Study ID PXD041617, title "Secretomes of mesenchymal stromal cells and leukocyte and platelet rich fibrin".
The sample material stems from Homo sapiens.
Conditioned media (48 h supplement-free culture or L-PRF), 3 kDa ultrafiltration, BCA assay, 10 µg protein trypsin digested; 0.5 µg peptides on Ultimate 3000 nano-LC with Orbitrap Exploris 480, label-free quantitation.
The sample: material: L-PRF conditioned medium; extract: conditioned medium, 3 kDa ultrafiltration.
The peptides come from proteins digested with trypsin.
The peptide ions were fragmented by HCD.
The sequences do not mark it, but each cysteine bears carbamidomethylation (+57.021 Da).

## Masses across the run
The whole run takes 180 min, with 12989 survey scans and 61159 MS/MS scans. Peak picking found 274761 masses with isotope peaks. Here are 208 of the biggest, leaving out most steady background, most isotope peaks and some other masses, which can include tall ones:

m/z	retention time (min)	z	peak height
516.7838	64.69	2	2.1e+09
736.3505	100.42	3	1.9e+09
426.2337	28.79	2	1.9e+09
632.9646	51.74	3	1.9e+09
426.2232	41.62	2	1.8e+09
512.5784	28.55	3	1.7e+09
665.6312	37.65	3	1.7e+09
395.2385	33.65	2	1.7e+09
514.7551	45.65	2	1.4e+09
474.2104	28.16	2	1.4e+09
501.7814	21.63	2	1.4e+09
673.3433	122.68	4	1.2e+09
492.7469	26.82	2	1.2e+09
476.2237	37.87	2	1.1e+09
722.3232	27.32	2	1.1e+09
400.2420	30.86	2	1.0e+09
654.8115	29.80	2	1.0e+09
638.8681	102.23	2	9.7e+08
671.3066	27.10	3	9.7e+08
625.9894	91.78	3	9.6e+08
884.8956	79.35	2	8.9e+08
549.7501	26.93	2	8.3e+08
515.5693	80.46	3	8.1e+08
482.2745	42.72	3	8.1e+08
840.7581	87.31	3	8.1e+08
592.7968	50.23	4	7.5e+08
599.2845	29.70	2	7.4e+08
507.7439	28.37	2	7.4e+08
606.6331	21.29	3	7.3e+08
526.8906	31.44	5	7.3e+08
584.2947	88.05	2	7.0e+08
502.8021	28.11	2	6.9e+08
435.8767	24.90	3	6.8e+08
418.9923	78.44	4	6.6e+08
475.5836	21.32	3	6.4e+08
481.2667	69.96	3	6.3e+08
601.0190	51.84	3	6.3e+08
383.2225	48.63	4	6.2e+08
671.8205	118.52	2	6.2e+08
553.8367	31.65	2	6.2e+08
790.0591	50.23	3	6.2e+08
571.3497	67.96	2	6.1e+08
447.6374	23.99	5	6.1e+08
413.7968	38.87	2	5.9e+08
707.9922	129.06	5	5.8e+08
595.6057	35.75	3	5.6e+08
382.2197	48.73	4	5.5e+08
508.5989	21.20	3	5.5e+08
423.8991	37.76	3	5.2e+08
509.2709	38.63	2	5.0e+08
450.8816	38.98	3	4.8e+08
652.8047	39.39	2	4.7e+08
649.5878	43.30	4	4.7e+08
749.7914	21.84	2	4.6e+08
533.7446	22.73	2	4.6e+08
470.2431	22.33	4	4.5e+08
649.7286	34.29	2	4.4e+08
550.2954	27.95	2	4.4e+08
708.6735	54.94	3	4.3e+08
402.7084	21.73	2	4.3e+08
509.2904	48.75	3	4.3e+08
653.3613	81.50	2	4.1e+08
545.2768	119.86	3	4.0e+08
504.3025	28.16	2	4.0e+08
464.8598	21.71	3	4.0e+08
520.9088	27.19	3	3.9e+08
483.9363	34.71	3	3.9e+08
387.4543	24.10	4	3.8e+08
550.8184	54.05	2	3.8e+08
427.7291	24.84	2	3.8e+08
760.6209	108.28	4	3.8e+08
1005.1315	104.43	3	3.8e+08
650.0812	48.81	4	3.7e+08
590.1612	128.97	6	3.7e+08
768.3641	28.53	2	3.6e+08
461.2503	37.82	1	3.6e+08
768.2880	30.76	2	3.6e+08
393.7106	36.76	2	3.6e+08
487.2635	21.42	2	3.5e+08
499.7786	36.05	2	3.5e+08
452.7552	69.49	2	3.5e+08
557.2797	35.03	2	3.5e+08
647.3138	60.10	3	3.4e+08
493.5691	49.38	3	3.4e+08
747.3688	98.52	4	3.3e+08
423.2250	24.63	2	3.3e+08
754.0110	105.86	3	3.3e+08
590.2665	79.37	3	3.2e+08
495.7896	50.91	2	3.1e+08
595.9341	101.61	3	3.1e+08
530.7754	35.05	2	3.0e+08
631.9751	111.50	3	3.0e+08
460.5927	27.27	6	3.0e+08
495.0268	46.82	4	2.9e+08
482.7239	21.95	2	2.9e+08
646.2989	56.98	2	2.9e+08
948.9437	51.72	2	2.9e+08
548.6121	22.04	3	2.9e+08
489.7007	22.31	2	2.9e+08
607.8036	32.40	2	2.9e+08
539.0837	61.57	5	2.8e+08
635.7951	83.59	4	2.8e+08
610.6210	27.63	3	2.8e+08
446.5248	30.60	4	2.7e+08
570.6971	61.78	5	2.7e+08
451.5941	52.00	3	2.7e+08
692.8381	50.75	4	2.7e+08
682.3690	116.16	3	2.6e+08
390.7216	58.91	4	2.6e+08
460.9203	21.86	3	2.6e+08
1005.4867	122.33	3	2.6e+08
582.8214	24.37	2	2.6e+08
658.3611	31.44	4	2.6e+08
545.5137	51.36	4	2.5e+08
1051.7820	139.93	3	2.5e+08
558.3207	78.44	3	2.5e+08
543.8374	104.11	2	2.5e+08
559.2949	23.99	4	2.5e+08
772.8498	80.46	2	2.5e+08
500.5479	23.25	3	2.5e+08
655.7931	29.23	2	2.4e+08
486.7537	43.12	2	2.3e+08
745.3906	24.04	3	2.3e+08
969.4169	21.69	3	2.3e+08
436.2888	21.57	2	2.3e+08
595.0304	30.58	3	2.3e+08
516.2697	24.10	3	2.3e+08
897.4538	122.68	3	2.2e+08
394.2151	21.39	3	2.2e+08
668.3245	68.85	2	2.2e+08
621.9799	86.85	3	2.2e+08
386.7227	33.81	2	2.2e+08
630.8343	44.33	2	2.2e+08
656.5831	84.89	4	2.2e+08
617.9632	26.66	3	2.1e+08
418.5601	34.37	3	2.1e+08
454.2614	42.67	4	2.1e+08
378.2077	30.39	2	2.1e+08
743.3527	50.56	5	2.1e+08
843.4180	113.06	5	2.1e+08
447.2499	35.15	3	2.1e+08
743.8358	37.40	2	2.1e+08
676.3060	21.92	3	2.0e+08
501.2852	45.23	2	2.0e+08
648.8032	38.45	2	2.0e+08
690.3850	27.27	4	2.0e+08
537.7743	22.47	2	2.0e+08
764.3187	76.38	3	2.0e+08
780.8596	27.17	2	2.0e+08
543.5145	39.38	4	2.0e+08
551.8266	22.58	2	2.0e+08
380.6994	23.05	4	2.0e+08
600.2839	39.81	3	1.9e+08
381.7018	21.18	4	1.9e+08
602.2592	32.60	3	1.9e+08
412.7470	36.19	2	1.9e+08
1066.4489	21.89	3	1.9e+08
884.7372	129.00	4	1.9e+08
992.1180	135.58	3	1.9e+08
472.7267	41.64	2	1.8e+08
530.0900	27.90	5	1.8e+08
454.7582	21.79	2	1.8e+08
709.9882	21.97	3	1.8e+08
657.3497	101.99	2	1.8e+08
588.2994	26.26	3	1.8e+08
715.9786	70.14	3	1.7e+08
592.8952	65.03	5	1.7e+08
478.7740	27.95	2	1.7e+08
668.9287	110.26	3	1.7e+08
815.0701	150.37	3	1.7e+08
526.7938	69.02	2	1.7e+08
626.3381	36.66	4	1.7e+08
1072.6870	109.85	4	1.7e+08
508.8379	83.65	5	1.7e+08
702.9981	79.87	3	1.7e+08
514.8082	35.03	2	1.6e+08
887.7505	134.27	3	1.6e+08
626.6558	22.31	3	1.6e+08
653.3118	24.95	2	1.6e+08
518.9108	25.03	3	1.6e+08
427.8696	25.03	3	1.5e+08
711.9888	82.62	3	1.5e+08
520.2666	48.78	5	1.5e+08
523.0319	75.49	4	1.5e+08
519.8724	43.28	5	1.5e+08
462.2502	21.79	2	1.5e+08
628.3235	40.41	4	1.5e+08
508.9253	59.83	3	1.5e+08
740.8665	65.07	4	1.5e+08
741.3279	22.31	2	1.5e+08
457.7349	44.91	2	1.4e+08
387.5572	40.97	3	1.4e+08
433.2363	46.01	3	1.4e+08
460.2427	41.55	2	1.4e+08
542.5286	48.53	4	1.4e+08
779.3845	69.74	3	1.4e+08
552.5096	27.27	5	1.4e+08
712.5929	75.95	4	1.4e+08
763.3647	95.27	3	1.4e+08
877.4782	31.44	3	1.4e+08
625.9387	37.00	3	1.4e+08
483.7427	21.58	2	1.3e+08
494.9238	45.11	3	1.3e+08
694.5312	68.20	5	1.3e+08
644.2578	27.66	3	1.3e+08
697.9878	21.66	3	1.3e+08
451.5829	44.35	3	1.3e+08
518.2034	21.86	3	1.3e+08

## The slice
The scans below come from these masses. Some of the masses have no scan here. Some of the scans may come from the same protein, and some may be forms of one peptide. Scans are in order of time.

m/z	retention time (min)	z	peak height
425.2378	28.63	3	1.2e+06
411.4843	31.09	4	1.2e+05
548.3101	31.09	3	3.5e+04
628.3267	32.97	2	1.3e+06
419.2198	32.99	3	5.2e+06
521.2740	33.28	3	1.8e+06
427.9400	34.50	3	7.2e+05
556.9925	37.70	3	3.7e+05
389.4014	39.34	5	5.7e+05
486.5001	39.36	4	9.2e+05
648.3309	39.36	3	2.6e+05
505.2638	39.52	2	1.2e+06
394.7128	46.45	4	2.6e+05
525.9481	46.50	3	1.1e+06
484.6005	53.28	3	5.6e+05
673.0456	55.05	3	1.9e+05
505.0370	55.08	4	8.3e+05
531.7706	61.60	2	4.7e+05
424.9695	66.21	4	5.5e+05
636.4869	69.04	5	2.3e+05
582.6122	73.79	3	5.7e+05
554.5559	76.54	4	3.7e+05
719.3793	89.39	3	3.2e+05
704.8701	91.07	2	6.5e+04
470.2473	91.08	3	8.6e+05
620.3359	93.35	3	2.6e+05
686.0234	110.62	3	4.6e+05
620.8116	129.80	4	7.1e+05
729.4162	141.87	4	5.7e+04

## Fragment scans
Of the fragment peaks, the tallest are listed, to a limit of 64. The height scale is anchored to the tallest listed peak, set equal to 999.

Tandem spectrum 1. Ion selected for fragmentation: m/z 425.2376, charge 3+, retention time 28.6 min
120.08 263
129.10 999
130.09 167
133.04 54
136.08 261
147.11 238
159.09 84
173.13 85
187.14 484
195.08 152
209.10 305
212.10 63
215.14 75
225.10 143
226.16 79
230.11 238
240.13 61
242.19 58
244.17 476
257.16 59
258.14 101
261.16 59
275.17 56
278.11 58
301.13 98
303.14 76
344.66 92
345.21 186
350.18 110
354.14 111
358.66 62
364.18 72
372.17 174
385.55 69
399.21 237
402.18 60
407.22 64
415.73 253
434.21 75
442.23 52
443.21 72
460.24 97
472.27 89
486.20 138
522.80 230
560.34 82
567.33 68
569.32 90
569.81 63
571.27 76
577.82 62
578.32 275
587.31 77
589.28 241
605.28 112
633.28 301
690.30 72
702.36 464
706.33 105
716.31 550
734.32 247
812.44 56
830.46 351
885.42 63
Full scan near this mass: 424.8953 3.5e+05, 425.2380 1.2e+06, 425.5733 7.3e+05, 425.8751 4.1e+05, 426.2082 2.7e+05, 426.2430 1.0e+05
Interpretation: TQTLKLEDTPK
Certainty: almost certain
Peak assignments: [(129.10, "y1-H2O"), (130.09, "y1-NH3"), (147.11, "y1"), (212.10, "b2-H2O"), (226.16, "y2-H2O"), (230.11, "b2"), (244.17, "y2"), (345.21, "y3"), (407.22, "y7-NH3²⁺"), (415.73, "y7²⁺"), (442.23, "y4-H2O"), (443.21, "y4-NH3"), (460.24, "y4"), (472.27, "y8²⁺"), (522.80, "y9²⁺"), (571.27, "y5-H2O"), (577.82, "y10-H2O²⁺"), (578.32, "y10-NH3²⁺"), (589.28, "y5"), (702.36, "y6"), (830.46, "y7")]

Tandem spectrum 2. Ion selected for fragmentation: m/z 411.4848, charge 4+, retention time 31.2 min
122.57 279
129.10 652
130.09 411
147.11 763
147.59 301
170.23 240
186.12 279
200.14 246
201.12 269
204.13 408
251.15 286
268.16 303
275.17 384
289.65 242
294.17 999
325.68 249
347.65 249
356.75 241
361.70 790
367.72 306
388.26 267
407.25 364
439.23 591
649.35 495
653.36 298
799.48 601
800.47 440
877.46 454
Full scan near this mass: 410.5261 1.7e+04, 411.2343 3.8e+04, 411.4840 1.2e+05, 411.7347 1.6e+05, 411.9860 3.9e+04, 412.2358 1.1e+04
Interpretation: RHIQNIDIQHLAGK
Certainty: almost certain
Peak assignments: [(129.10, "y1-H2O"), (130.09, "y1-NH3"), (147.11, "y1"), (147.59, "b2²⁺"), (186.12, "y2-H2O"), (204.13, "y2"), (251.15, "HI internal"), (268.16, "b4²⁺"), (275.17, "y3"), (294.17, "b2"), (388.26, "y4"), (407.25, "b3"), (439.23, "b7²⁺"), (649.35, "b5"), (877.46, "b7")]

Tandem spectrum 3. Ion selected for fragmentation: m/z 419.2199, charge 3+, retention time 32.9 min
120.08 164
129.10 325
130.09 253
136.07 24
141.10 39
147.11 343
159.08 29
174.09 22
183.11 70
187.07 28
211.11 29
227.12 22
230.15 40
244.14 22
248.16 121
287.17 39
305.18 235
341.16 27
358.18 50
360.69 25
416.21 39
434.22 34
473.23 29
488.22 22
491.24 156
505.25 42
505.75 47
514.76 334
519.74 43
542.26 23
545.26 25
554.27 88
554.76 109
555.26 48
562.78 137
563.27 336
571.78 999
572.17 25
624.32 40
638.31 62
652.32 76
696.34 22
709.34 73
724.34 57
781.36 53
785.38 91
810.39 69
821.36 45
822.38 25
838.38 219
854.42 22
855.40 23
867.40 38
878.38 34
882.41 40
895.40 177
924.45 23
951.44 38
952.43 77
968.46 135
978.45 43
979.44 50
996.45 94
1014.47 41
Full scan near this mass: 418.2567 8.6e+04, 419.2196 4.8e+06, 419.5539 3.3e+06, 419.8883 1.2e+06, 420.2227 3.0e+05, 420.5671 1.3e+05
Interpretation: INSRFFGEGTK
Certainty: almost certain
Peak assignments: [(120.08, "imm F"), (129.10, "y1-H2O"), (130.09, "y1-NH3"), (147.11, "y1"), (159.08, "GT internal"), (187.07, "GE internal"), (211.11, "b2-NH3"), (230.15, "y2-H2O"), (244.14, "SR internal"), (248.16, "y2"), (287.17, "a3"), (305.18, "y3"), (358.18, "NSR internal"), (416.21, "y4-H2O"), (434.22, "y4"), (473.23, "y5-H2O"), (491.24, "y5"), (505.25, "NSRF internal"), (505.75, "y9-H2O²⁺"), (514.76, "y9²⁺"), (562.78, "y10-H2O²⁺"), (563.27, "y10-NH3²⁺"), (571.78, "y10²⁺"), (638.31, "y6"), (785.38, "y7"), (924.45, "y8-NH3")]

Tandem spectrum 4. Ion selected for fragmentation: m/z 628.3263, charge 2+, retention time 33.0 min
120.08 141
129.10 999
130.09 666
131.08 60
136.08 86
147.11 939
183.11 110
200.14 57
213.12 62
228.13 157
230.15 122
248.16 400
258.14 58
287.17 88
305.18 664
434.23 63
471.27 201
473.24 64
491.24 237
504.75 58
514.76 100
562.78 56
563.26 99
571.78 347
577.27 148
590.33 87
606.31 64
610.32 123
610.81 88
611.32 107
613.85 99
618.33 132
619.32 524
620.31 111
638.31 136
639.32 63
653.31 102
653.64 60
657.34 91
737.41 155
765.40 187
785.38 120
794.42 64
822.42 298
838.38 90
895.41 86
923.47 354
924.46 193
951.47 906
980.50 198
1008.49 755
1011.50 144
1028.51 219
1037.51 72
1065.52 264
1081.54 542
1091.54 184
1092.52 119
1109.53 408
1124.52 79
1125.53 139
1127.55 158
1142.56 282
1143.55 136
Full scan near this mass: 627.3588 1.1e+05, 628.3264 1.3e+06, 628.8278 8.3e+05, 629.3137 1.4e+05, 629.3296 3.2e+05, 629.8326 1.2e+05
The same neutral mass as scan 3, at another charge and at about the same time. Recurring here: that scan's y2, y3, y4, y5, y6, y7, y9²⁺ and y10²⁺.
Interpretation: INSRFFGEGTK
Certainty: almost certain
Peak assignments: [(120.08, "imm F"), (129.10, "y1-H2O"), (130.09, "y1-NH3"), (147.11, "y1"), (200.14, "a2"), (228.13, "b2"), (230.15, "y2-H2O"), (248.16, "y2"), (287.17, "a3"), (305.18, "y3"), (434.23, "y4"), (471.27, "b4"), (473.24, "y5-H2O"), (491.24, "y5"), (504.75, "b9²⁺"), (514.76, "y9²⁺"), (562.78, "y10-H2O²⁺"), (571.78, "y10²⁺"), (618.33, "b5"), (619.32, "precursor-H2O²⁺"), (638.31, "y6"), (737.41, "a6"), (765.40, "b6"), (785.38, "y7"), (794.42, "a7"), (822.42, "b7"), (923.47, "y8-H2O"), (924.46, "y8-NH3"), (951.47, "b8"), (980.50, "a9"), (1008.49, "b9"), (1011.50, "y9-NH3"), (1028.51, "y9"), (1081.54, "a10"), (1091.54, "b10-H2O"), (1092.52, "b10-NH3"), (1109.53, "b10"), (1125.53, "y10-NH3"), (1142.56, "y10")]

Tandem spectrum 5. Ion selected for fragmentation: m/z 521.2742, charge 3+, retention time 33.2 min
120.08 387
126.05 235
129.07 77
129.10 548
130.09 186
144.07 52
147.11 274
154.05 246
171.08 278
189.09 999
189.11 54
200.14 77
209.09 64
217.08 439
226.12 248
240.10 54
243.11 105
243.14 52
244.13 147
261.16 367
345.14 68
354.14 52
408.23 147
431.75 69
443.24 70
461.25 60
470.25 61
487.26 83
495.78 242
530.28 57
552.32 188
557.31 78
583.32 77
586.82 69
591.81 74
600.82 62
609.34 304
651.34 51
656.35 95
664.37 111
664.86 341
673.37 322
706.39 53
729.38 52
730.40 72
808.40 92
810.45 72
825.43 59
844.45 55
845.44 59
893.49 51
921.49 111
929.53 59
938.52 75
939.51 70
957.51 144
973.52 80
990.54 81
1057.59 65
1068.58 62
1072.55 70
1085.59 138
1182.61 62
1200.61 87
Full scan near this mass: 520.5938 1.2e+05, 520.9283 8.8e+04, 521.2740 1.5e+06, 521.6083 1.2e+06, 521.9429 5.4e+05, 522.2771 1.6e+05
Interpretation: SEQNIQRANLFNK
Certainty: almost certain
Peak assignments: [(120.08, "imm F"), (129.10, "y1-H2O"), (130.09, "y1-NH3"), (147.11, "y1"), (189.09, "a2"), (217.08, "b2"), (243.11, "QN internal"), (243.14, "y2-H2O"), (244.13, "y2-NH3"), (261.16, "y2"), (345.14, "b3"), (408.23, "y3"), (431.75, "y7²⁺"), (470.25, "QRAN internal"), (487.26, "y8-NH3²⁺"), (495.78, "y8²⁺"), (552.32, "y9²⁺"), (600.82, "y10-NH3²⁺"), (609.34, "y10²⁺"), (651.34, "b11²⁺"), (664.86, "y11-NH3²⁺"), (673.37, "y11²⁺"), (706.39, "y6"), (729.38, "y12-NH3²⁺"), (973.52, "y8-NH3"), (990.54, "y8")]

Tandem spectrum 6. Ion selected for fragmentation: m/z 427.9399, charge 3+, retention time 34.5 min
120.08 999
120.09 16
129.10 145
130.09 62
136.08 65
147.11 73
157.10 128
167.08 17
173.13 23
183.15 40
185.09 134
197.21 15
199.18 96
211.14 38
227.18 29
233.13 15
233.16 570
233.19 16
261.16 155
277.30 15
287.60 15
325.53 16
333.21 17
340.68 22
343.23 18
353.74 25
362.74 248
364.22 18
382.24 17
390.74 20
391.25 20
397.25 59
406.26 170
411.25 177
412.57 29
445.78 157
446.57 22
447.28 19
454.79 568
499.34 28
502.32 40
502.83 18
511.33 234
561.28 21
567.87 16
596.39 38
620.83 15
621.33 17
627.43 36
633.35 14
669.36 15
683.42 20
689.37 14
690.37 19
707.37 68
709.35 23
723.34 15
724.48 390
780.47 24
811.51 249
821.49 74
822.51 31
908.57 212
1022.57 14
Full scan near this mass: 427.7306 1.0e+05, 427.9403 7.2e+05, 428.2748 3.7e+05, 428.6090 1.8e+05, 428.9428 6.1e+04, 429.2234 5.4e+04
Interpretation: FIIPSPKRPVK
Certainty: almost certain
Peak assignments: [(120.08, "imm F"), (129.10, "y1-H2O"), (130.09, "y1-NH3"), (147.11, "y1"), (157.10, "PS-CO internal"), (167.08, "PS-H2O internal"), (183.15, "IP-CO internal"), (185.09, "PS internal"), (199.18, "II-CO internal"), (211.14, "IP internal"), (227.18, "II internal"), (233.16, "a2"), (261.16, "b2"), (343.23, "y3"), (362.74, "y6²⁺"), (397.25, "y7-H2O²⁺"), (406.26, "y7²⁺"), (445.78, "y8-H2O²⁺"), (454.79, "y8²⁺"), (499.34, "y4"), (511.33, "y9²⁺"), (567.87, "y10²⁺"), (627.43, "y5"), (724.48, "y6"), (811.51, "y7"), (908.57, "y8")]

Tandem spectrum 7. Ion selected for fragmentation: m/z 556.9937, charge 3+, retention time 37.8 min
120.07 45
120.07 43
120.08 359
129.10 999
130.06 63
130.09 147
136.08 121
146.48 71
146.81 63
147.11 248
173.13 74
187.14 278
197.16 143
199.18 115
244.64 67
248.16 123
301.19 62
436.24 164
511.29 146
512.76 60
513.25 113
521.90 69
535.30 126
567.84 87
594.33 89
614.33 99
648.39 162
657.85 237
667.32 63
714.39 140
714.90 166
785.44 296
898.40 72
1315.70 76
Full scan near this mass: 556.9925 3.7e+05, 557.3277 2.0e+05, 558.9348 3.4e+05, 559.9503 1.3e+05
Interpretation: KLLSGGNTLHLVSTTK
Certainty: almost certain
Peak assignments: [(129.10, "y1-H2O"), (130.09, "y1-NH3"), (147.11, "y1"), (248.16, "y2"), (436.24, "y4"), (511.29, "b10²⁺"), (535.30, "y5"), (567.84, "b11²⁺"), (614.33, "y12²⁺"), (648.39, "y6"), (657.85, "y13²⁺"), (714.39, "y14²⁺"), (714.90, "y14²⁺ M+1"), (785.44, "y7")]

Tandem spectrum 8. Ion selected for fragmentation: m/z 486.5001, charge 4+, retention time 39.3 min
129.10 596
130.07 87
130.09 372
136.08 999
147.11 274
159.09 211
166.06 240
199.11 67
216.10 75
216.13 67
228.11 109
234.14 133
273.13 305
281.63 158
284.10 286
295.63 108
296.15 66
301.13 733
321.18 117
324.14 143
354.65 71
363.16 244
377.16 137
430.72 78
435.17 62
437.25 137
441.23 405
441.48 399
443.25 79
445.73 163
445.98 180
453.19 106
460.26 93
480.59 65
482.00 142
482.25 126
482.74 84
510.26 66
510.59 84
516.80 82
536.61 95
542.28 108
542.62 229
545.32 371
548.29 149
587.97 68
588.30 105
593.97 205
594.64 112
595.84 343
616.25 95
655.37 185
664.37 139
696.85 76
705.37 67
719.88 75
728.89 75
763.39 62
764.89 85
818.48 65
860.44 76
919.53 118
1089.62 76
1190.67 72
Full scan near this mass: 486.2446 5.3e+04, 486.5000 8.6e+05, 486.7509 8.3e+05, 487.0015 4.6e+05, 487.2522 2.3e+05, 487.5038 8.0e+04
Interpretation: YHWEHTGLTLREVSSK
Certainty: almost certain
Peak assignments: [(129.10, "y1-H2O"), (130.09, "y1-NH3"), (136.08, "imm Y"), (147.11, "y1"), (159.09, "imm W"), (216.13, "y2-H2O"), (234.14, "y2"), (273.13, "a2"), (296.15, "HW-CO internal"), (301.13, "b2"), (321.18, "y3"), (324.14, "HW internal"), (377.16, "b5²⁺"), (443.25, "y12³⁺"), (445.73, "y15⁴⁺"), (445.98, "y15⁴⁺ M+1"), (453.19, "HWE internal"), (460.26, "y8²⁺"), (482.00, "precursor-H2O⁴⁺"), (482.25, "precursor-NH3⁴⁺"), (516.80, "y9²⁺"), (545.32, "y10²⁺"), (548.29, "y14³⁺"), (593.97, "y15³⁺"), (595.84, "y11²⁺"), (616.25, "b4"), (655.37, "y12-H2O²⁺"), (664.37, "y12²⁺"), (719.88, "y13-H2O²⁺"), (728.89, "y13²⁺"), (818.48, "y7"), (919.53, "y8"), (1089.62, "y10"), (1190.67, "y11")]

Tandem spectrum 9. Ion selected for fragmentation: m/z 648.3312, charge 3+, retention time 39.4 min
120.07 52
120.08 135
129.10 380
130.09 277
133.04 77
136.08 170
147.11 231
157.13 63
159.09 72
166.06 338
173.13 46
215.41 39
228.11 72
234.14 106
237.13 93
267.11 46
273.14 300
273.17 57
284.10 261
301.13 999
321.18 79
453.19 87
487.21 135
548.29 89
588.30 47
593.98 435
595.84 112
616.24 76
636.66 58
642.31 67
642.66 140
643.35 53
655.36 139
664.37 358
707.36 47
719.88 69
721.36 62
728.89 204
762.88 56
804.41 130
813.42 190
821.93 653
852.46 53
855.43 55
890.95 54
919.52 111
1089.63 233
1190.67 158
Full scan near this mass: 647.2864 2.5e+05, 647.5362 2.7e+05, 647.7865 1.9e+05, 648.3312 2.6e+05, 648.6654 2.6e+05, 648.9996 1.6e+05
The same neutral mass as scan 8, in a different charge state and at about the same time. Shared peaks include scan 8's y8, y10, y11, y11²⁺, y12²⁺, y13²⁺, y14³⁺ and y15³⁺.
Interpretation: YHWEHTGLTLREVSSK
Certainty: almost certain
Peak assignments: [(129.10, "y1-H2O"), (130.09, "y1-NH3"), (136.08, "imm Y"), (147.11, "y1"), (159.09, "imm W"), (234.14, "y2"), (267.11, "EH internal"), (273.14, "a2"), (301.13, "b2"), (321.18, "y3"), (453.19, "HWE internal"), (487.21, "b3"), (548.29, "y14³⁺"), (593.98, "y15³⁺"), (595.84, "y11²⁺"), (616.24, "b4"), (642.66, "precursor-NH3³⁺"), (655.36, "y12-H2O²⁺"), (664.37, "y12²⁺"), (719.88, "y13-H2O²⁺"), (728.89, "y13²⁺"), (813.42, "y14-NH3²⁺"), (821.93, "y14²⁺"), (855.43, "b14²⁺"), (919.52, "y8"), (1089.63, "y10"), (1190.67, "y11")]

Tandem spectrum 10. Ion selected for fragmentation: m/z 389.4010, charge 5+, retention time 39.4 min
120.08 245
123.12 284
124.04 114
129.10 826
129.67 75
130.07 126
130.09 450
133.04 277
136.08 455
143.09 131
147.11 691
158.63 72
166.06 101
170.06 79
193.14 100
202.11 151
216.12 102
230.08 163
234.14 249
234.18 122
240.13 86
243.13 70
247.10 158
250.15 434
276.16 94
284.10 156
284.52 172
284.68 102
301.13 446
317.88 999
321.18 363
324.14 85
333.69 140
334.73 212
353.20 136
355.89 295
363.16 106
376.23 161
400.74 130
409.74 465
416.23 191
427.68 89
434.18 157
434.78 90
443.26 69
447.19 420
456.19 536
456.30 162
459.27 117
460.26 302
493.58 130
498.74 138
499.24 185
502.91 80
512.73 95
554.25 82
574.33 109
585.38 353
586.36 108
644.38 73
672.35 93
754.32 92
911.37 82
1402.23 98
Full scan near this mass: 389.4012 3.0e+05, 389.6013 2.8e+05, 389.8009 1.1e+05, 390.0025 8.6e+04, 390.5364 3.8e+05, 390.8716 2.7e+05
The same neutral mass as scan 8, in a different charge state and at about the same time. Recurring here: that scan's b2, y1, y2, y3 and y8²⁺.
Interpretation: YHWEHTGLTLREVSSK
Certainty: almost certain
Peak assignments: [(129.10, "y1-H2O"), (130.09, "y1-NH3"), (136.08, "imm Y"), (147.11, "y1"), (234.14, "y2"), (301.13, "b2"), (321.18, "y3"), (353.20, "y6²⁺"), (400.74, "y7-H2O²⁺"), (409.74, "y7²⁺"), (427.68, "b6²⁺"), (447.19, "b7-H2O²⁺"), (456.19, "b7²⁺"), (460.26, "y8²⁺"), (512.73, "b8²⁺"), (554.25, "b9-H2O²⁺"), (911.37, "b7")]

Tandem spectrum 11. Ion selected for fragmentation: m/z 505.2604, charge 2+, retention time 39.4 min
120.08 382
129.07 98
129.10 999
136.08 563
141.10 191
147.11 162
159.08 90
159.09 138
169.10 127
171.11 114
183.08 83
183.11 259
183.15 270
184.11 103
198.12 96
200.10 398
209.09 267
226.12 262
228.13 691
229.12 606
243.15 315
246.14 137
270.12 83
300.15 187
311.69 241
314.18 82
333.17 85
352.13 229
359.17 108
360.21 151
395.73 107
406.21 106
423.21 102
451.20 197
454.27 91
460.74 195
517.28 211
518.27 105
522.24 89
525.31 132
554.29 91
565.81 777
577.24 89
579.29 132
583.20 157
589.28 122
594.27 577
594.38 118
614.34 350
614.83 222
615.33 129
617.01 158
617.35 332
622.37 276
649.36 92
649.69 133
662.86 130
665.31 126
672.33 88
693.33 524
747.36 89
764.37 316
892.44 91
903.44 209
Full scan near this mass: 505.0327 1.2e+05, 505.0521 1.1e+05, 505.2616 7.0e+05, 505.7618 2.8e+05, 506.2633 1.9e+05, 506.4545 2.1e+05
Interpretation: NKYGMVAQV
Certainty: almost certain
Peak assignments: [(136.08, "imm Y"), (226.12, "b2-NH3"), (228.13, "y2-H2O"), (229.12, "y2-NH3"), (243.15, "b2"), (246.14, "y2"), (300.15, "y3-NH3"), (352.13, "YGM internal"), (359.17, "GMVA internal"), (406.21, "b3"), (451.20, "YGMV internal"), (577.24, "b5-NH3"), (594.27, "b5"), (693.33, "b6"), (747.36, "b7-NH3"), (764.37, "b7"), (892.44, "b8")]

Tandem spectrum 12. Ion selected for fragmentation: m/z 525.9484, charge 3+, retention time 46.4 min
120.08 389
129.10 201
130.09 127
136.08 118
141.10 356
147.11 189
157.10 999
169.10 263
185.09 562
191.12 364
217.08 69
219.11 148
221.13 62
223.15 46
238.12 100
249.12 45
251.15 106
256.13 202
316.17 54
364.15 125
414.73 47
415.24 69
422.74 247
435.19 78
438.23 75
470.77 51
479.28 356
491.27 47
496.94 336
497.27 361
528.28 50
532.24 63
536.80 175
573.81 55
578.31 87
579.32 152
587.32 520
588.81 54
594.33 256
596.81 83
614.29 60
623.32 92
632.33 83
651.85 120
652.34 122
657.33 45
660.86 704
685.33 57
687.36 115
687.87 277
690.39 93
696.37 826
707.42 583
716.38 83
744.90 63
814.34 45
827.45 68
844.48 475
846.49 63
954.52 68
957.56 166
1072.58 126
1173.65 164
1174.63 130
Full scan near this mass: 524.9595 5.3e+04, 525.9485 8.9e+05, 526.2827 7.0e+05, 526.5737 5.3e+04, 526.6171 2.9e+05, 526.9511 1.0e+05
Interpretation: SPAFTDLHLRYQK
Certainty: almost certain
Peak assignments: [(120.08, "imm F"), (129.10, "y1-H2O"), (130.09, "y1-NH3"), (136.08, "imm Y"), (141.10, "PA-CO internal"), (147.11, "y1"), (157.10, "a2"), (169.10, "PA internal"), (185.09, "b2"), (191.12, "AF-CO internal"), (217.08, "TD internal"), (219.11, "AF internal"), (221.13, "FT-CO internal"), (223.15, "LH-CO internal"), (238.12, "b3-H2O"), (249.12, "FT internal"), (251.15, "LH internal"), (256.13, "b3"), (316.17, "PAF internal"), (364.15, "FTD internal"), (422.74, "y6²⁺"), (435.19, "AFTD internal"), (438.23, "y3"), (470.77, "y7-NH3²⁺"), (479.28, "y7²⁺"), (496.94, "y12³⁺"), (497.27, "y12³⁺ M+1"), (528.28, "y8-NH3²⁺"), (532.24, "PAFTD internal"), (536.80, "y8²⁺"), (578.31, "y9-H2O²⁺"), (587.32, "y9²⁺"), (594.33, "y4"), (651.85, "y10-H2O²⁺"), (652.34, "y10-NH3²⁺"), (660.86, "y10²⁺"), (687.36, "y11-H2O²⁺"), (690.39, "y5-NH3"), (696.37, "y11²⁺"), (707.42, "y5"), (744.90, "y12²⁺"), (827.45, "y6-NH3"), (844.48, "y6"), (957.56, "y7"), (1072.58, "y8"), (1173.65, "y9")]

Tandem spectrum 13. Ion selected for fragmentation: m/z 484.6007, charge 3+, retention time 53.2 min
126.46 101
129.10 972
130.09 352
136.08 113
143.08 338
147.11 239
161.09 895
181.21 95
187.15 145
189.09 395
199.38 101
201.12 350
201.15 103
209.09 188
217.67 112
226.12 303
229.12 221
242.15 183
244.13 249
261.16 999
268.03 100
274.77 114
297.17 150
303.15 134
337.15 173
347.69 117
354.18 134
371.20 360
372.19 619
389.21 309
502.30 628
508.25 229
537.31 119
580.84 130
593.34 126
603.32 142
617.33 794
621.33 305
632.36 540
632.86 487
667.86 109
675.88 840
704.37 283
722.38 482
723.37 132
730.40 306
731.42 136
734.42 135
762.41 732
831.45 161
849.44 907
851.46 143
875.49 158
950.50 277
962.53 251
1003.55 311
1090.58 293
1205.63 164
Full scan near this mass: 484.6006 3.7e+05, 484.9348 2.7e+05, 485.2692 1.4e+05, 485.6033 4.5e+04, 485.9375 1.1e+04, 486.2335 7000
Interpretation: TSYRLTLDIQNK
Certainty: almost certain
Peak assignments: [(129.10, "y1-H2O"), (130.09, "y1-NH3"), (136.08, "imm Y"), (147.11, "y1"), (161.09, "a2"), (189.09, "b2"), (201.12, "LD-CO internal"), (229.12, "LD internal"), (242.15, "IQ internal"), (244.13, "y2-NH3"), (261.16, "y2"), (371.20, "y3-H2O"), (372.19, "y3-NH3"), (389.21, "y3"), (502.30, "y4"), (508.25, "b4"), (593.34, "a5"), (603.32, "b5-H2O"), (617.33, "y5"), (621.33, "b5"), (632.36, "y10²⁺"), (675.88, "y11²⁺"), (704.37, "b6-H2O"), (722.38, "b6"), (730.40, "y6"), (831.45, "y7"), (950.50, "b8")]

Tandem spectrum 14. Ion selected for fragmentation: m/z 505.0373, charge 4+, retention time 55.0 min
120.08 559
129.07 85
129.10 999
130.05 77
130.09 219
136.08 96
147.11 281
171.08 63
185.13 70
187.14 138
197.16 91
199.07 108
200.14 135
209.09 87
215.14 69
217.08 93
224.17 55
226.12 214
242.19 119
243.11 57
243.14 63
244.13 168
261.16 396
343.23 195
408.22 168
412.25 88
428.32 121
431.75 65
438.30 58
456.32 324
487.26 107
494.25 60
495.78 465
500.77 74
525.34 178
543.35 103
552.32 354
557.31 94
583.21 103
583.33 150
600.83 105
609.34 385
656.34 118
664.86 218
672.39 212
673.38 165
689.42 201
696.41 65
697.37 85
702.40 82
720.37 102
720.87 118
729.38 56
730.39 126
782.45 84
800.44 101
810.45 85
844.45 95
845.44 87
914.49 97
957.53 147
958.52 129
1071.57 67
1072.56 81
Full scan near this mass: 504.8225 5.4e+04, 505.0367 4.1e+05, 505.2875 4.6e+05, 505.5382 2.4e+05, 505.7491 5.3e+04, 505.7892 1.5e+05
Relative to scan 5, this peptide measures about 455.32 Da heavier. The peaks in common include that scan's y1, y2, y3, y7²⁺, y8²⁺, y9²⁺, y10²⁺ and y11²⁺. Moved by the same mass: scan 5's b2 to 672.39 (b6 here), b3 to 800.44 (b7 here).
Interpretation: KLTISEQNIQRANLFNK
Certainty: almost certain
Peak assignments: [(120.08, "imm F"), (129.10, "y1-H2O"), (130.09, "y1-NH3"), (147.11, "y1"), (187.14, "LT-CO internal"), (199.07, "SE-H2O internal"), (215.14, "LT internal"), (217.08, "SE internal"), (224.17, "b2-H2O"), (242.19, "b2"), (243.11, "QN internal"), (243.14, "y2-H2O"), (244.13, "y2-NH3"), (261.16, "y2"), (343.23, "b3"), (408.22, "y3"), (428.32, "a4"), (431.75, "y7²⁺"), (438.30, "b4-H2O"), (456.32, "b4"), (487.26, "y8-NH3²⁺"), (495.78, "y8²⁺"), (525.34, "b5-H2O"), (543.35, "b5"), (552.32, "y9²⁺"), (600.83, "y10-NH3²⁺"), (609.34, "y10²⁺"), (664.86, "y11-NH3²⁺"), (672.39, "b6"), (673.38, "y11²⁺"), (729.38, "y12-NH3²⁺"), (800.44, "b7"), (914.49, "b8")]

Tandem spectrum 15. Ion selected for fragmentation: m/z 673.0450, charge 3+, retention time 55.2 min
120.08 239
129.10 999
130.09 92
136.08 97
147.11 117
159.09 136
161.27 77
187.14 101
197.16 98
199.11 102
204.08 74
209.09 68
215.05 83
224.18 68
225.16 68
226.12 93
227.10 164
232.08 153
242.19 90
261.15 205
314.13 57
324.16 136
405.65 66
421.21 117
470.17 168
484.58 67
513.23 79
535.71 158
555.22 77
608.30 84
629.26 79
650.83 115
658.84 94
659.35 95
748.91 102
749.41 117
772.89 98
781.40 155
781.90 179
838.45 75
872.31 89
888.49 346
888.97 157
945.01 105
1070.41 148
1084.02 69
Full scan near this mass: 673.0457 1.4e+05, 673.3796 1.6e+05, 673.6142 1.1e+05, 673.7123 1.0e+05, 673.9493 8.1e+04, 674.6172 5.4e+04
The same neutral mass as scan 14, in a different charge state and at about the same time. Shared peaks include that scan's b2, y1 and y2.
Interpretation: KLTISEQNIQRANLFNK
Certainty: highly likely
Peak assignments: [(120.08, "imm F"), (129.10, "y1-H2O"), (130.09, "y1-NH3"), (147.11, "y1"), (224.18, "b2-H2O"), (225.16, "b2-NH3"), (242.19, "b2"), (261.15, "y2"), (748.91, "b13²⁺"), (749.41, "b13²⁺ M+1"), (772.89, "y13-NH3²⁺"), (781.40, "y13²⁺"), (781.90, "y13²⁺ M+1"), (945.01, "y16²⁺")]

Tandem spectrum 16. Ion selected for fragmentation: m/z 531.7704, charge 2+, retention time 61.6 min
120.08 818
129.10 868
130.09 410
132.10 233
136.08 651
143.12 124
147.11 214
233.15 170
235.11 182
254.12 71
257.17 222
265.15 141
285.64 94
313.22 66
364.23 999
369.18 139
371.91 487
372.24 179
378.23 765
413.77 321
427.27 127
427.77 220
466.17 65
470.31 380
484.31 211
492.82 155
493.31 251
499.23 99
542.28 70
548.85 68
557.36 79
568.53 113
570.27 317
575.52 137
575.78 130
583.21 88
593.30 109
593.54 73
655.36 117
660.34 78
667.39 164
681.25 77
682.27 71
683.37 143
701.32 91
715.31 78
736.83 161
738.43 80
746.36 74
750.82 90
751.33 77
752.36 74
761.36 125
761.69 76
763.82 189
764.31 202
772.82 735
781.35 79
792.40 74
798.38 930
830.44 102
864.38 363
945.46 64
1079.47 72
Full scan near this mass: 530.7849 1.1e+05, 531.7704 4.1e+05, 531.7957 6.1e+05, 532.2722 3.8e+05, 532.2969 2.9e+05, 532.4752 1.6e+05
Interpretation: NRNNALDFV
Certainty: almost certain
Peak assignments: [(120.08, "imm F"), (254.12, "b2-NH3"), (265.15, "y2"), (285.64, "b5²⁺"), (499.23, "b4"), (542.28, "a5"), (570.27, "b5"), (655.36, "a6"), (660.34, "y6-H2O"), (683.37, "b6"), (781.35, "b7-NH3"), (792.40, "y7"), (798.38, "b7"), (945.46, "b8")]

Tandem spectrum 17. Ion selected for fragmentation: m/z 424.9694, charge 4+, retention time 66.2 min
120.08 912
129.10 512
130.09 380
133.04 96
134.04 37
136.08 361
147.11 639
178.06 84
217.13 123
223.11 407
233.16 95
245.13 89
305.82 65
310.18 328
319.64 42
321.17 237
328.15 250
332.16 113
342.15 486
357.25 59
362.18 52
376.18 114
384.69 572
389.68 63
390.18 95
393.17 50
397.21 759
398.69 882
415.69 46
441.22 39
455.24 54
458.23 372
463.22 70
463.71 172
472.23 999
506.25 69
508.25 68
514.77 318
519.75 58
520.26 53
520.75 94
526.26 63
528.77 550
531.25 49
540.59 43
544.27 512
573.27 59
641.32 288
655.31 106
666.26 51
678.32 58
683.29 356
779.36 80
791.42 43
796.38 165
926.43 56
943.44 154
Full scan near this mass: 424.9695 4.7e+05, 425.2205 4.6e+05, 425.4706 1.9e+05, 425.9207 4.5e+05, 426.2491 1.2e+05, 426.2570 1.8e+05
Interpretation: CKEQHLFLPFSYK
Certainty: almost certain
Peak assignments: [(120.08, "imm F"), (129.10, "y1-H2O"), (130.09, "y1-NH3"), (133.04, "a1"), (136.08, "imm Y"), (147.11, "y1"), (217.13, "PF-CO internal"), (245.13, "PF internal"), (310.18, "y2"), (321.17, "y5²⁺"), (332.16, "PFS internal"), (342.15, "b5²⁺"), (389.68, "b6-H2O²⁺"), (390.18, "a3"), (397.21, "y3"), (398.69, "b6²⁺"), (463.22, "b7-H2O²⁺"), (463.71, "b7-NH3²⁺"), (472.23, "b7²⁺"), (508.25, "EQHL internal"), (526.26, "y4-H2O"), (528.77, "b8²⁺"), (544.27, "y4"), (641.32, "y5"), (666.26, "b5-NH3"), (683.29, "b5"), (779.36, "b6-NH3"), (796.38, "b6"), (943.44, "b7")]

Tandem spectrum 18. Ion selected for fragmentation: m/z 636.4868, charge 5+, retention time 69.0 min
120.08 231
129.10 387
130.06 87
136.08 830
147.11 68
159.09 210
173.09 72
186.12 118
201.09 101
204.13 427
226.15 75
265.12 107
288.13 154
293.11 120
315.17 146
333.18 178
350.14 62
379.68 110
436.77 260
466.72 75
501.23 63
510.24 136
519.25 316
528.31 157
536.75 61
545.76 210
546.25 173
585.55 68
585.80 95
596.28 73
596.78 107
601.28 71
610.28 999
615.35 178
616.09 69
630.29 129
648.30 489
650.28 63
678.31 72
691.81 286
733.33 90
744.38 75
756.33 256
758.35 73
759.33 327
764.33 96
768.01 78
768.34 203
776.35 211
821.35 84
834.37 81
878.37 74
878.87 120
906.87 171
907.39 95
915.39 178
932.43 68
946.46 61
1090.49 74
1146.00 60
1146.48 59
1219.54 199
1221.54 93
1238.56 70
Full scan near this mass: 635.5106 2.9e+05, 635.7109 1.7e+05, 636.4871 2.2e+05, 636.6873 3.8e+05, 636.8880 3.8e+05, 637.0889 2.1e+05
Interpretation: GTFAHRDFSAEYEEDGKYEGLQEWEGK
Certainty: almost certain
Peak assignments: [(120.08, "imm F"), (129.10, "y1-H2O"), (136.08, "imm Y"), (147.11, "y1"), (159.09, "imm W"), (173.09, "AE-CO internal"), (186.12, "y2-H2O"), (201.09, "AE internal"), (204.13, "y2"), (265.12, "EY-CO internal"), (288.13, "b3-H2O"), (293.11, "EY internal"), (315.17, "y3-H2O"), (333.18, "y3"), (379.68, "y6-H2O²⁺"), (466.72, "b8²⁺"), (501.23, "b9-H2O²⁺"), (510.24, "b9²⁺"), (519.25, "y4"), (536.75, "b10-H2O²⁺"), (545.76, "b10²⁺"), (601.28, "b11-H2O²⁺"), (610.28, "b11²⁺"), (630.29, "y5-H2O"), (648.30, "y5"), (691.81, "b12²⁺"), (756.33, "b13²⁺"), (758.35, "y6-H2O"), (759.33, "y6-NH3"), (768.34, "b7-NH3"), (776.35, "y6"), (834.37, "y14²⁺"), (878.37, "b15²⁺"), (878.87, "b15²⁺ M+1"), (906.87, "b16²⁺"), (932.43, "b8"), (946.46, "y8"), (1090.49, "b10"), (1219.54, "b11"), (1221.54, "y10-NH3"), (1238.56, "y10")]

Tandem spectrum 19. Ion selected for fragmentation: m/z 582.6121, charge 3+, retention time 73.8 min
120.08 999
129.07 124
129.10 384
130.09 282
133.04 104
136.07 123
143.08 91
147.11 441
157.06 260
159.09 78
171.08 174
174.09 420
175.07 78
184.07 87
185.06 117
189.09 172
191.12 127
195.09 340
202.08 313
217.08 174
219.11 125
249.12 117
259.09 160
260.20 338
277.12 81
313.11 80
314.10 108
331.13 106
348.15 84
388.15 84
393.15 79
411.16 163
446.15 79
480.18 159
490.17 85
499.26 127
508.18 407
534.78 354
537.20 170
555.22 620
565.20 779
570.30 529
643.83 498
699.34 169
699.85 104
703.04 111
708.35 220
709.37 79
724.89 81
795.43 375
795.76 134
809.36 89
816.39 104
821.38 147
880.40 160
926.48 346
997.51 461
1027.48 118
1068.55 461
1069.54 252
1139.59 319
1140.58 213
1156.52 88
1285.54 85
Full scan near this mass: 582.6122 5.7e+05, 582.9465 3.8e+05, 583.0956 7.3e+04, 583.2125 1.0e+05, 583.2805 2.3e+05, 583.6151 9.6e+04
Interpretation: NSEEFAAAMSRYELK
Certainty: almost certain
Peak assignments: [(120.08, "imm F"), (129.10, "y1-H2O"), (130.09, "y1-NH3"), (136.07, "imm Y"), (143.08, "AA internal"), (147.11, "y1"), (174.09, "a2"), (184.07, "b2-H2O"), (185.06, "b2-NH3"), (189.09, "SE-CO internal"), (191.12, "FA-CO internal"), (202.08, "b2"), (217.08, "SE internal"), (219.11, "FA internal"), (249.12, "EF-CO internal"), (259.09, "EE internal"), (260.20, "y2"), (277.12, "EF internal"), (313.11, "b3-H2O"), (314.10, "b3-NH3"), (331.13, "b3"), (348.15, "EFA internal"), (499.26, "y8²⁺"), (534.78, "y9²⁺"), (570.30, "y10²⁺"), (643.83, "y11²⁺"), (699.34, "y12-H2O²⁺"), (708.35, "y12²⁺"), (795.43, "y6"), (816.39, "y14²⁺"), (926.48, "y7"), (997.51, "y8"), (1068.55, "y9"), (1139.59, "y10")]

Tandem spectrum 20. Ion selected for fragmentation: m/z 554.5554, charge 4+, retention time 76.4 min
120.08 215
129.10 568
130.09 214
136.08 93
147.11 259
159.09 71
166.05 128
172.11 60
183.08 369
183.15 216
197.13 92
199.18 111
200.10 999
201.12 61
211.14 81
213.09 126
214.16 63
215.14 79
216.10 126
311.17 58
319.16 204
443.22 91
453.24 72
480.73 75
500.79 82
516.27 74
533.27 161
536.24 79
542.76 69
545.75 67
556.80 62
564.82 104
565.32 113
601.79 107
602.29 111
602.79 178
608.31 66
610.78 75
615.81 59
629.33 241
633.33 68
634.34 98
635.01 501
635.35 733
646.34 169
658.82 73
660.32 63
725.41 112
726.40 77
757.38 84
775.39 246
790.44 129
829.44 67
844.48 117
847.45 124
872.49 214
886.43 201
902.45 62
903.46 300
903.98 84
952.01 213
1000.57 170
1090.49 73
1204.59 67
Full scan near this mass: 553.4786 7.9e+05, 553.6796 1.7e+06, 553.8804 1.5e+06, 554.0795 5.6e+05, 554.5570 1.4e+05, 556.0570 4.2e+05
Interpretation: AQIPILRMNFKQELNGNTK
Certainty: highly likely
Peak assignments: [(120.08, "imm F"), (129.10, "y1-H2O"), (130.09, "y1-NH3"), (147.11, "y1"), (172.11, "a2"), (183.08, "b2-NH3"), (183.15, "IP-CO internal"), (200.10, "b2"), (211.14, "IP internal"), (216.10, "NT internal"), (443.22, "y8-H2O²⁺"), (516.27, "y9²⁺"), (533.27, "y5"), (629.33, "y6-NH3"), (635.01, "y16³⁺"), (635.35, "y16³⁺ M+1"), (646.34, "y6"), (725.41, "PILRMN internal"), (757.38, "y7-H2O"), (775.39, "y7"), (886.43, "y8-NH3"), (903.46, "y8"), (952.01, "y16²⁺")]

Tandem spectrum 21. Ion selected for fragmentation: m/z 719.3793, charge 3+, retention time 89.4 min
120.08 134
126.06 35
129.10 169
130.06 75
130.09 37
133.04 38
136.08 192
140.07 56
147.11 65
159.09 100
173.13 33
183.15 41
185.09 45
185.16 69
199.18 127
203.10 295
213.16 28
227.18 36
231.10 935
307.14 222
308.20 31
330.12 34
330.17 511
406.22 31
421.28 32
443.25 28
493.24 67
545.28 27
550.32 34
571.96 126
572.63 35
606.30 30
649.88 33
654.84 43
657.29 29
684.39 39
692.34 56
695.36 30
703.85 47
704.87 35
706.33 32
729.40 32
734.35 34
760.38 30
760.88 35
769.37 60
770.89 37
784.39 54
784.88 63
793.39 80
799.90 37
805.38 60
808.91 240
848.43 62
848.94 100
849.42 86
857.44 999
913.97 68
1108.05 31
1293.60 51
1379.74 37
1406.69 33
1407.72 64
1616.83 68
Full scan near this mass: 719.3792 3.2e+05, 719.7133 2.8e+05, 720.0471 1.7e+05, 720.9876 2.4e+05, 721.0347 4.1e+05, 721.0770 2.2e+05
Interpretation: TEVIPPLIENRQSWSVCK
Certainty: almost certain
Peak assignments: [(129.10, "y1-H2O"), (130.09, "y1-NH3"), (133.04, "imm C(cam)"), (147.11, "y1"), (159.09, "imm W"), (185.16, "VI-CO internal"), (199.18, "LI-CO internal"), (203.10, "a2"), (213.16, "VI internal"), (227.18, "LI internal"), (231.10, "b2"), (307.14, "y2"), (308.20, "IPP internal"), (330.17, "b3"), (443.25, "b4"), (493.24, "y4"), (550.32, "PPLIE internal"), (703.85, "y11²⁺"), (808.91, "y13²⁺"), (848.43, "y14-H2O²⁺"), (848.94, "y14-H2O²⁺ M+1"), (857.44, "y14²⁺"), (913.97, "y15²⁺"), (1293.60, "y10"), (1406.69, "y11"), (1616.83, "y13")]

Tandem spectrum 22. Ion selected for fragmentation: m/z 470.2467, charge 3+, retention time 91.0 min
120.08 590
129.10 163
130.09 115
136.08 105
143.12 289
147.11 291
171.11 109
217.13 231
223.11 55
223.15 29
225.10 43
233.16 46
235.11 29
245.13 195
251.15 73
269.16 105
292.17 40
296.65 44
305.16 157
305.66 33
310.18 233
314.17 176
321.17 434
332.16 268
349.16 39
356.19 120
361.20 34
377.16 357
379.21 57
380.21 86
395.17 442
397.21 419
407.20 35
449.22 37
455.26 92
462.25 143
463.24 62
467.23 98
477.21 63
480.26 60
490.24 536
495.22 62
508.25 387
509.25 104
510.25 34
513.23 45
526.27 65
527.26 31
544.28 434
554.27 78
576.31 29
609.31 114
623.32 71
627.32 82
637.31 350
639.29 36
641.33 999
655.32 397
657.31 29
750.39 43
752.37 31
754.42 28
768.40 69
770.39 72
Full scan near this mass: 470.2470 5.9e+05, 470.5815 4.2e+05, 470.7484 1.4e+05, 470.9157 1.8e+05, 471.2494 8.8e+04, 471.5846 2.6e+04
Against scan 17, the neutral mass is about 288.13 Da lighter. Recurring here: that scan's y1, y2, y3, y4, y5 and y5²⁺. Shifted by that mass: that scan's b5 to 395.17 (b3 here), b6 to 508.25 (b4 here), b7 to 655.32 (b5 here).
Interpretation: EQHLFLPFSYK
Certainty: almost certain
Peak assignments: [(120.08, "imm F"), (129.10, "y1-H2O"), (130.09, "y1-NH3"), (136.08, "imm Y"), (147.11, "y1"), (217.13, "PF-CO internal"), (223.15, "HL-CO internal"), (235.11, "FS internal"), (245.13, "PF internal"), (251.15, "HL internal"), (292.17, "y2-H2O"), (310.18, "y2"), (321.17, "y5²⁺"), (332.16, "PFS internal"), (377.16, "b3-H2O"), (379.21, "QHL internal"), (395.17, "b3"), (397.21, "y3"), (480.26, "a4"), (490.24, "b4-H2O"), (495.22, "PFSY internal"), (508.25, "b4"), (526.27, "y4-H2O"), (544.28, "y4"), (576.31, "y9²⁺"), (623.32, "y5-H2O"), (637.31, "b5-H2O"), (641.33, "y5"), (655.32, "b5"), (750.39, "b6-H2O"), (754.42, "y6"), (768.40, "b6")]

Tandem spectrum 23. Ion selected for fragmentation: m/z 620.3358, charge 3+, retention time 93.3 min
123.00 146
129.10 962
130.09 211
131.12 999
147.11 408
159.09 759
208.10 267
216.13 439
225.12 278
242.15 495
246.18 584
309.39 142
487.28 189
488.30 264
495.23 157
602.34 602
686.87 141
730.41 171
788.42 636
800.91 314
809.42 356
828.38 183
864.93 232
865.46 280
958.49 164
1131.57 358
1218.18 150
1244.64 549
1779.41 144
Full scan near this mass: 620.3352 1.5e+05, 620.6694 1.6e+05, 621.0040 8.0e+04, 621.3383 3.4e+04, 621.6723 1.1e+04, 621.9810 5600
Interpretation: LQGTSKIDDIWNLEVK
Certainty: almost certain
Peak assignments: [(129.10, "y1-H2O"), (130.09, "y1-NH3"), (147.11, "y1"), (159.09, "imm W"), (216.13, "SK internal"), (225.12, "b2-NH3"), (242.15, "b2"), (246.18, "y2"), (488.30, "y4"), (602.34, "y5"), (686.87, "y11²⁺"), (730.41, "y12²⁺"), (788.42, "y6"), (800.91, "y14-NH3²⁺"), (809.42, "y14²⁺"), (864.93, "y15-NH3²⁺"), (958.49, "b9"), (1131.57, "y9"), (1244.64, "y10")]

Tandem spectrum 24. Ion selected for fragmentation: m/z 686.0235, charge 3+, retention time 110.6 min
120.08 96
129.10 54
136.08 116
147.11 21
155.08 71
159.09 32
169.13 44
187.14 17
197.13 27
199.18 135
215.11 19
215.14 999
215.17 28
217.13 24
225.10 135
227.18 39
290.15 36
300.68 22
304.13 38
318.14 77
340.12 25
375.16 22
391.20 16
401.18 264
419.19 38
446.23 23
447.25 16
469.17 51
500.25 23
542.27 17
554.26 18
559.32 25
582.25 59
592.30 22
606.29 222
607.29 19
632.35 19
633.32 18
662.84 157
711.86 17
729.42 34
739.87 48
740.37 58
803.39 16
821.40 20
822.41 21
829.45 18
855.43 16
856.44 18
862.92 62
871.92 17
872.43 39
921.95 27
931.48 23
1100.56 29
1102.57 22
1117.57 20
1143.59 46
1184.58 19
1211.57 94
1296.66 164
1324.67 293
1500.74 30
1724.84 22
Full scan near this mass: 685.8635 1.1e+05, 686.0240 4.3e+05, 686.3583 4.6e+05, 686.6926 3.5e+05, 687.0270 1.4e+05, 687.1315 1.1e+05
Interpretation: SHDELPRTFQIPGYTVPV
Certainty: almost certain
Peak assignments: [(120.08, "imm F"), (136.08, "imm Y"), (155.08, "PG internal"), (197.13, "y2-H2O"), (215.14, "y2"), (225.10, "b2"), (318.14, "PGY internal"), (340.12, "b3"), (419.19, "PGYT internal"), (469.17, "b4"), (542.27, "b9²⁺"), (554.26, "a5"), (582.25, "b5"), (606.29, "b10²⁺"), (662.84, "b11²⁺"), (739.87, "b13²⁺"), (740.37, "b13²⁺ M+1"), (821.40, "b14²⁺"), (862.92, "b15-H2O²⁺"), (871.92, "b15²⁺"), (1211.57, "b10"), (1296.66, "a11"), (1324.67, "b11"), (1724.84, "b15-H2O")]

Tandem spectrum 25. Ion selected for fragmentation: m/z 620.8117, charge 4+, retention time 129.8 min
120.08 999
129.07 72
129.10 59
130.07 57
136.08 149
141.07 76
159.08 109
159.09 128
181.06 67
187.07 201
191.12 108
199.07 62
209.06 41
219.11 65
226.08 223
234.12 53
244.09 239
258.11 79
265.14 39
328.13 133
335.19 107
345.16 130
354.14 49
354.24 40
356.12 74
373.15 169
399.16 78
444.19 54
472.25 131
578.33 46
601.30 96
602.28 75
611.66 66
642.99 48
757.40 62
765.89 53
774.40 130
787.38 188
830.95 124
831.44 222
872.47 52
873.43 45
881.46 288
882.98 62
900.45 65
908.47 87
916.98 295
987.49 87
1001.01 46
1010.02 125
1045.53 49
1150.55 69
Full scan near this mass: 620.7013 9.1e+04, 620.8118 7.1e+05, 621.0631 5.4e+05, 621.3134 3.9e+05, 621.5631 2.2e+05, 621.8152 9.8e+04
Interpretation: ENFAGEATLQRIYSLWEHSTK
Certainty: almost certain
Peak assignments: [(120.08, "imm F"), (129.07, "AG internal"), (129.10, "y1-H2O"), (136.08, "imm Y"), (159.08, "GE-CO internal"), (159.09, "y3-H2O²⁺"), (187.07, "GE internal"), (191.12, "FA-CO internal"), (219.11, "FA internal"), (226.08, "b2-H2O"), (244.09, "b2"), (258.11, "AGE internal"), (335.19, "y3"), (354.14, "EHS internal"), (373.15, "b3-H2O"), (444.19, "b4-H2O"), (472.25, "y4"), (601.30, "y5"), (611.66, "y15³⁺"), (765.89, "y12-NH3²⁺"), (774.40, "y12²⁺"), (787.38, "y6"), (830.95, "y13²⁺"), (831.44, "y13²⁺ M+1"), (872.47, "y14-H2O²⁺"), (881.46, "y14²⁺"), (900.45, "y7"), (908.47, "y15-NH3²⁺"), (916.98, "y15²⁺"), (987.49, "y8"), (1001.01, "y17-H2O²⁺"), (1010.02, "y17²⁺"), (1045.53, "y18²⁺"), (1150.55, "y9")]

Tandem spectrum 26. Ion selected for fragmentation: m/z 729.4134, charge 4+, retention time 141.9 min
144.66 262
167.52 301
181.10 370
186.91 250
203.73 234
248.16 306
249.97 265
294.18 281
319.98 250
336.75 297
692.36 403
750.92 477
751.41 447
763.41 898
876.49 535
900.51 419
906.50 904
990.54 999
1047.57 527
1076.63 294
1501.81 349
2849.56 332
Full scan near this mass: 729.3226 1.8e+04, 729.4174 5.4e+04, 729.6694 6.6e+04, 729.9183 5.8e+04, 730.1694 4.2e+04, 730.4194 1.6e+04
Interpretation: LRTSSFALNLPTLPEVKFPEVDVLTK
Certainty: highly likely
Peak assignments: [(248.16, "y2"), (692.36, "b6"), (750.92, "y13²⁺"), (763.41, "b7"), (876.49, "b8"), (900.51, "y8"), (906.50, "y16²⁺"), (990.54, "b9"), (1047.57, "y9"), (1076.63, "y19²⁺")]

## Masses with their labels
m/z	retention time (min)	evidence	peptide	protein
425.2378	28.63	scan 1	TQTLKLEDTPK	APOB
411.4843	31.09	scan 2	RHIQNIDIQHLAGK	APOB
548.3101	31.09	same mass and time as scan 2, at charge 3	RHIQNIDIQHLAGK	APOB
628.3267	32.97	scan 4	INSRFFGEGTK	APOB
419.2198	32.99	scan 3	INSRFFGEGTK	APOB
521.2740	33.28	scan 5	SEQNIQRANLFNK	APOB
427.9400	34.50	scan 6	FIIPSPKRPVK	APOB
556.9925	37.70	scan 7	KLLSGGNTLHLVSTTK	APOB
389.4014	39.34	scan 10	YHWEHTGLTLREVSSK	APOB
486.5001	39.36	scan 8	YHWEHTGLTLREVSSK	APOB
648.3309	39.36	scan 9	YHWEHTGLTLREVSSK	APOB
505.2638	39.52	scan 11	NKYGMVAQV	APOB
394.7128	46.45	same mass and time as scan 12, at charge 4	SPAFTDLHLRYQK	APOB
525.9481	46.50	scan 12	SPAFTDLHLRYQK	APOB
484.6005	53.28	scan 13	TSYRLTLDIQNK	APOB
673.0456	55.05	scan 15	KLTISEQNIQRANLFNK	APOB
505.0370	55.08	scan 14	KLTISEQNIQRANLFNK	APOB
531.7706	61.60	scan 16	NRNNALDFV	APOB
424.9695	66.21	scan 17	CKEQHLFLPFSYK	APOB
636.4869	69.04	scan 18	GTFAHRDFSAEYEEDGKYEGLQEWEGK	APOB
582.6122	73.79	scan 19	NSEEFAAAMSRYELK	APOB
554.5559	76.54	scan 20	AQIPILRMNFKQELNGNTK	APOB
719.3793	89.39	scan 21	TEVIPPLIENRQSWSVCK	APOB
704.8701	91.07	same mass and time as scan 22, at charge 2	EQHLFLPFSYK	APOB
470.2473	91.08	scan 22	EQHLFLPFSYK	APOB
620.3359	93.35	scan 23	LQGTSKIDDIWNLEVK	APOB
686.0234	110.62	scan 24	SHDELPRTFQIPGYTVPV	APOB
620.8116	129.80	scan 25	ENFAGEATLQRIYSLWEHSTK	APOB
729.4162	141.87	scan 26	LRTSSFALNLPTLPEVKFPEVDVLTK	APOB

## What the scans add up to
- Scans 1, 2, 3, 4, 5, 6, 7, 8, 9, 10, 11, 12, 13, 14, 15, 16, 17, 18, 19, 20, 21, 22, 23, 24, 25 and 26: 22 peptides of Apolipoprotein B-100 (APOB, P04114). These scans cover residues 118-132, 261-304, 334-350, 924-967, 1088-1099, 2271-2284, 3211-3219, 3238-3255, 3431-3449, 3532-3568, 3774-3799, 3947-3973, 3980-3992 and 4088-4103 of its 4563 residues.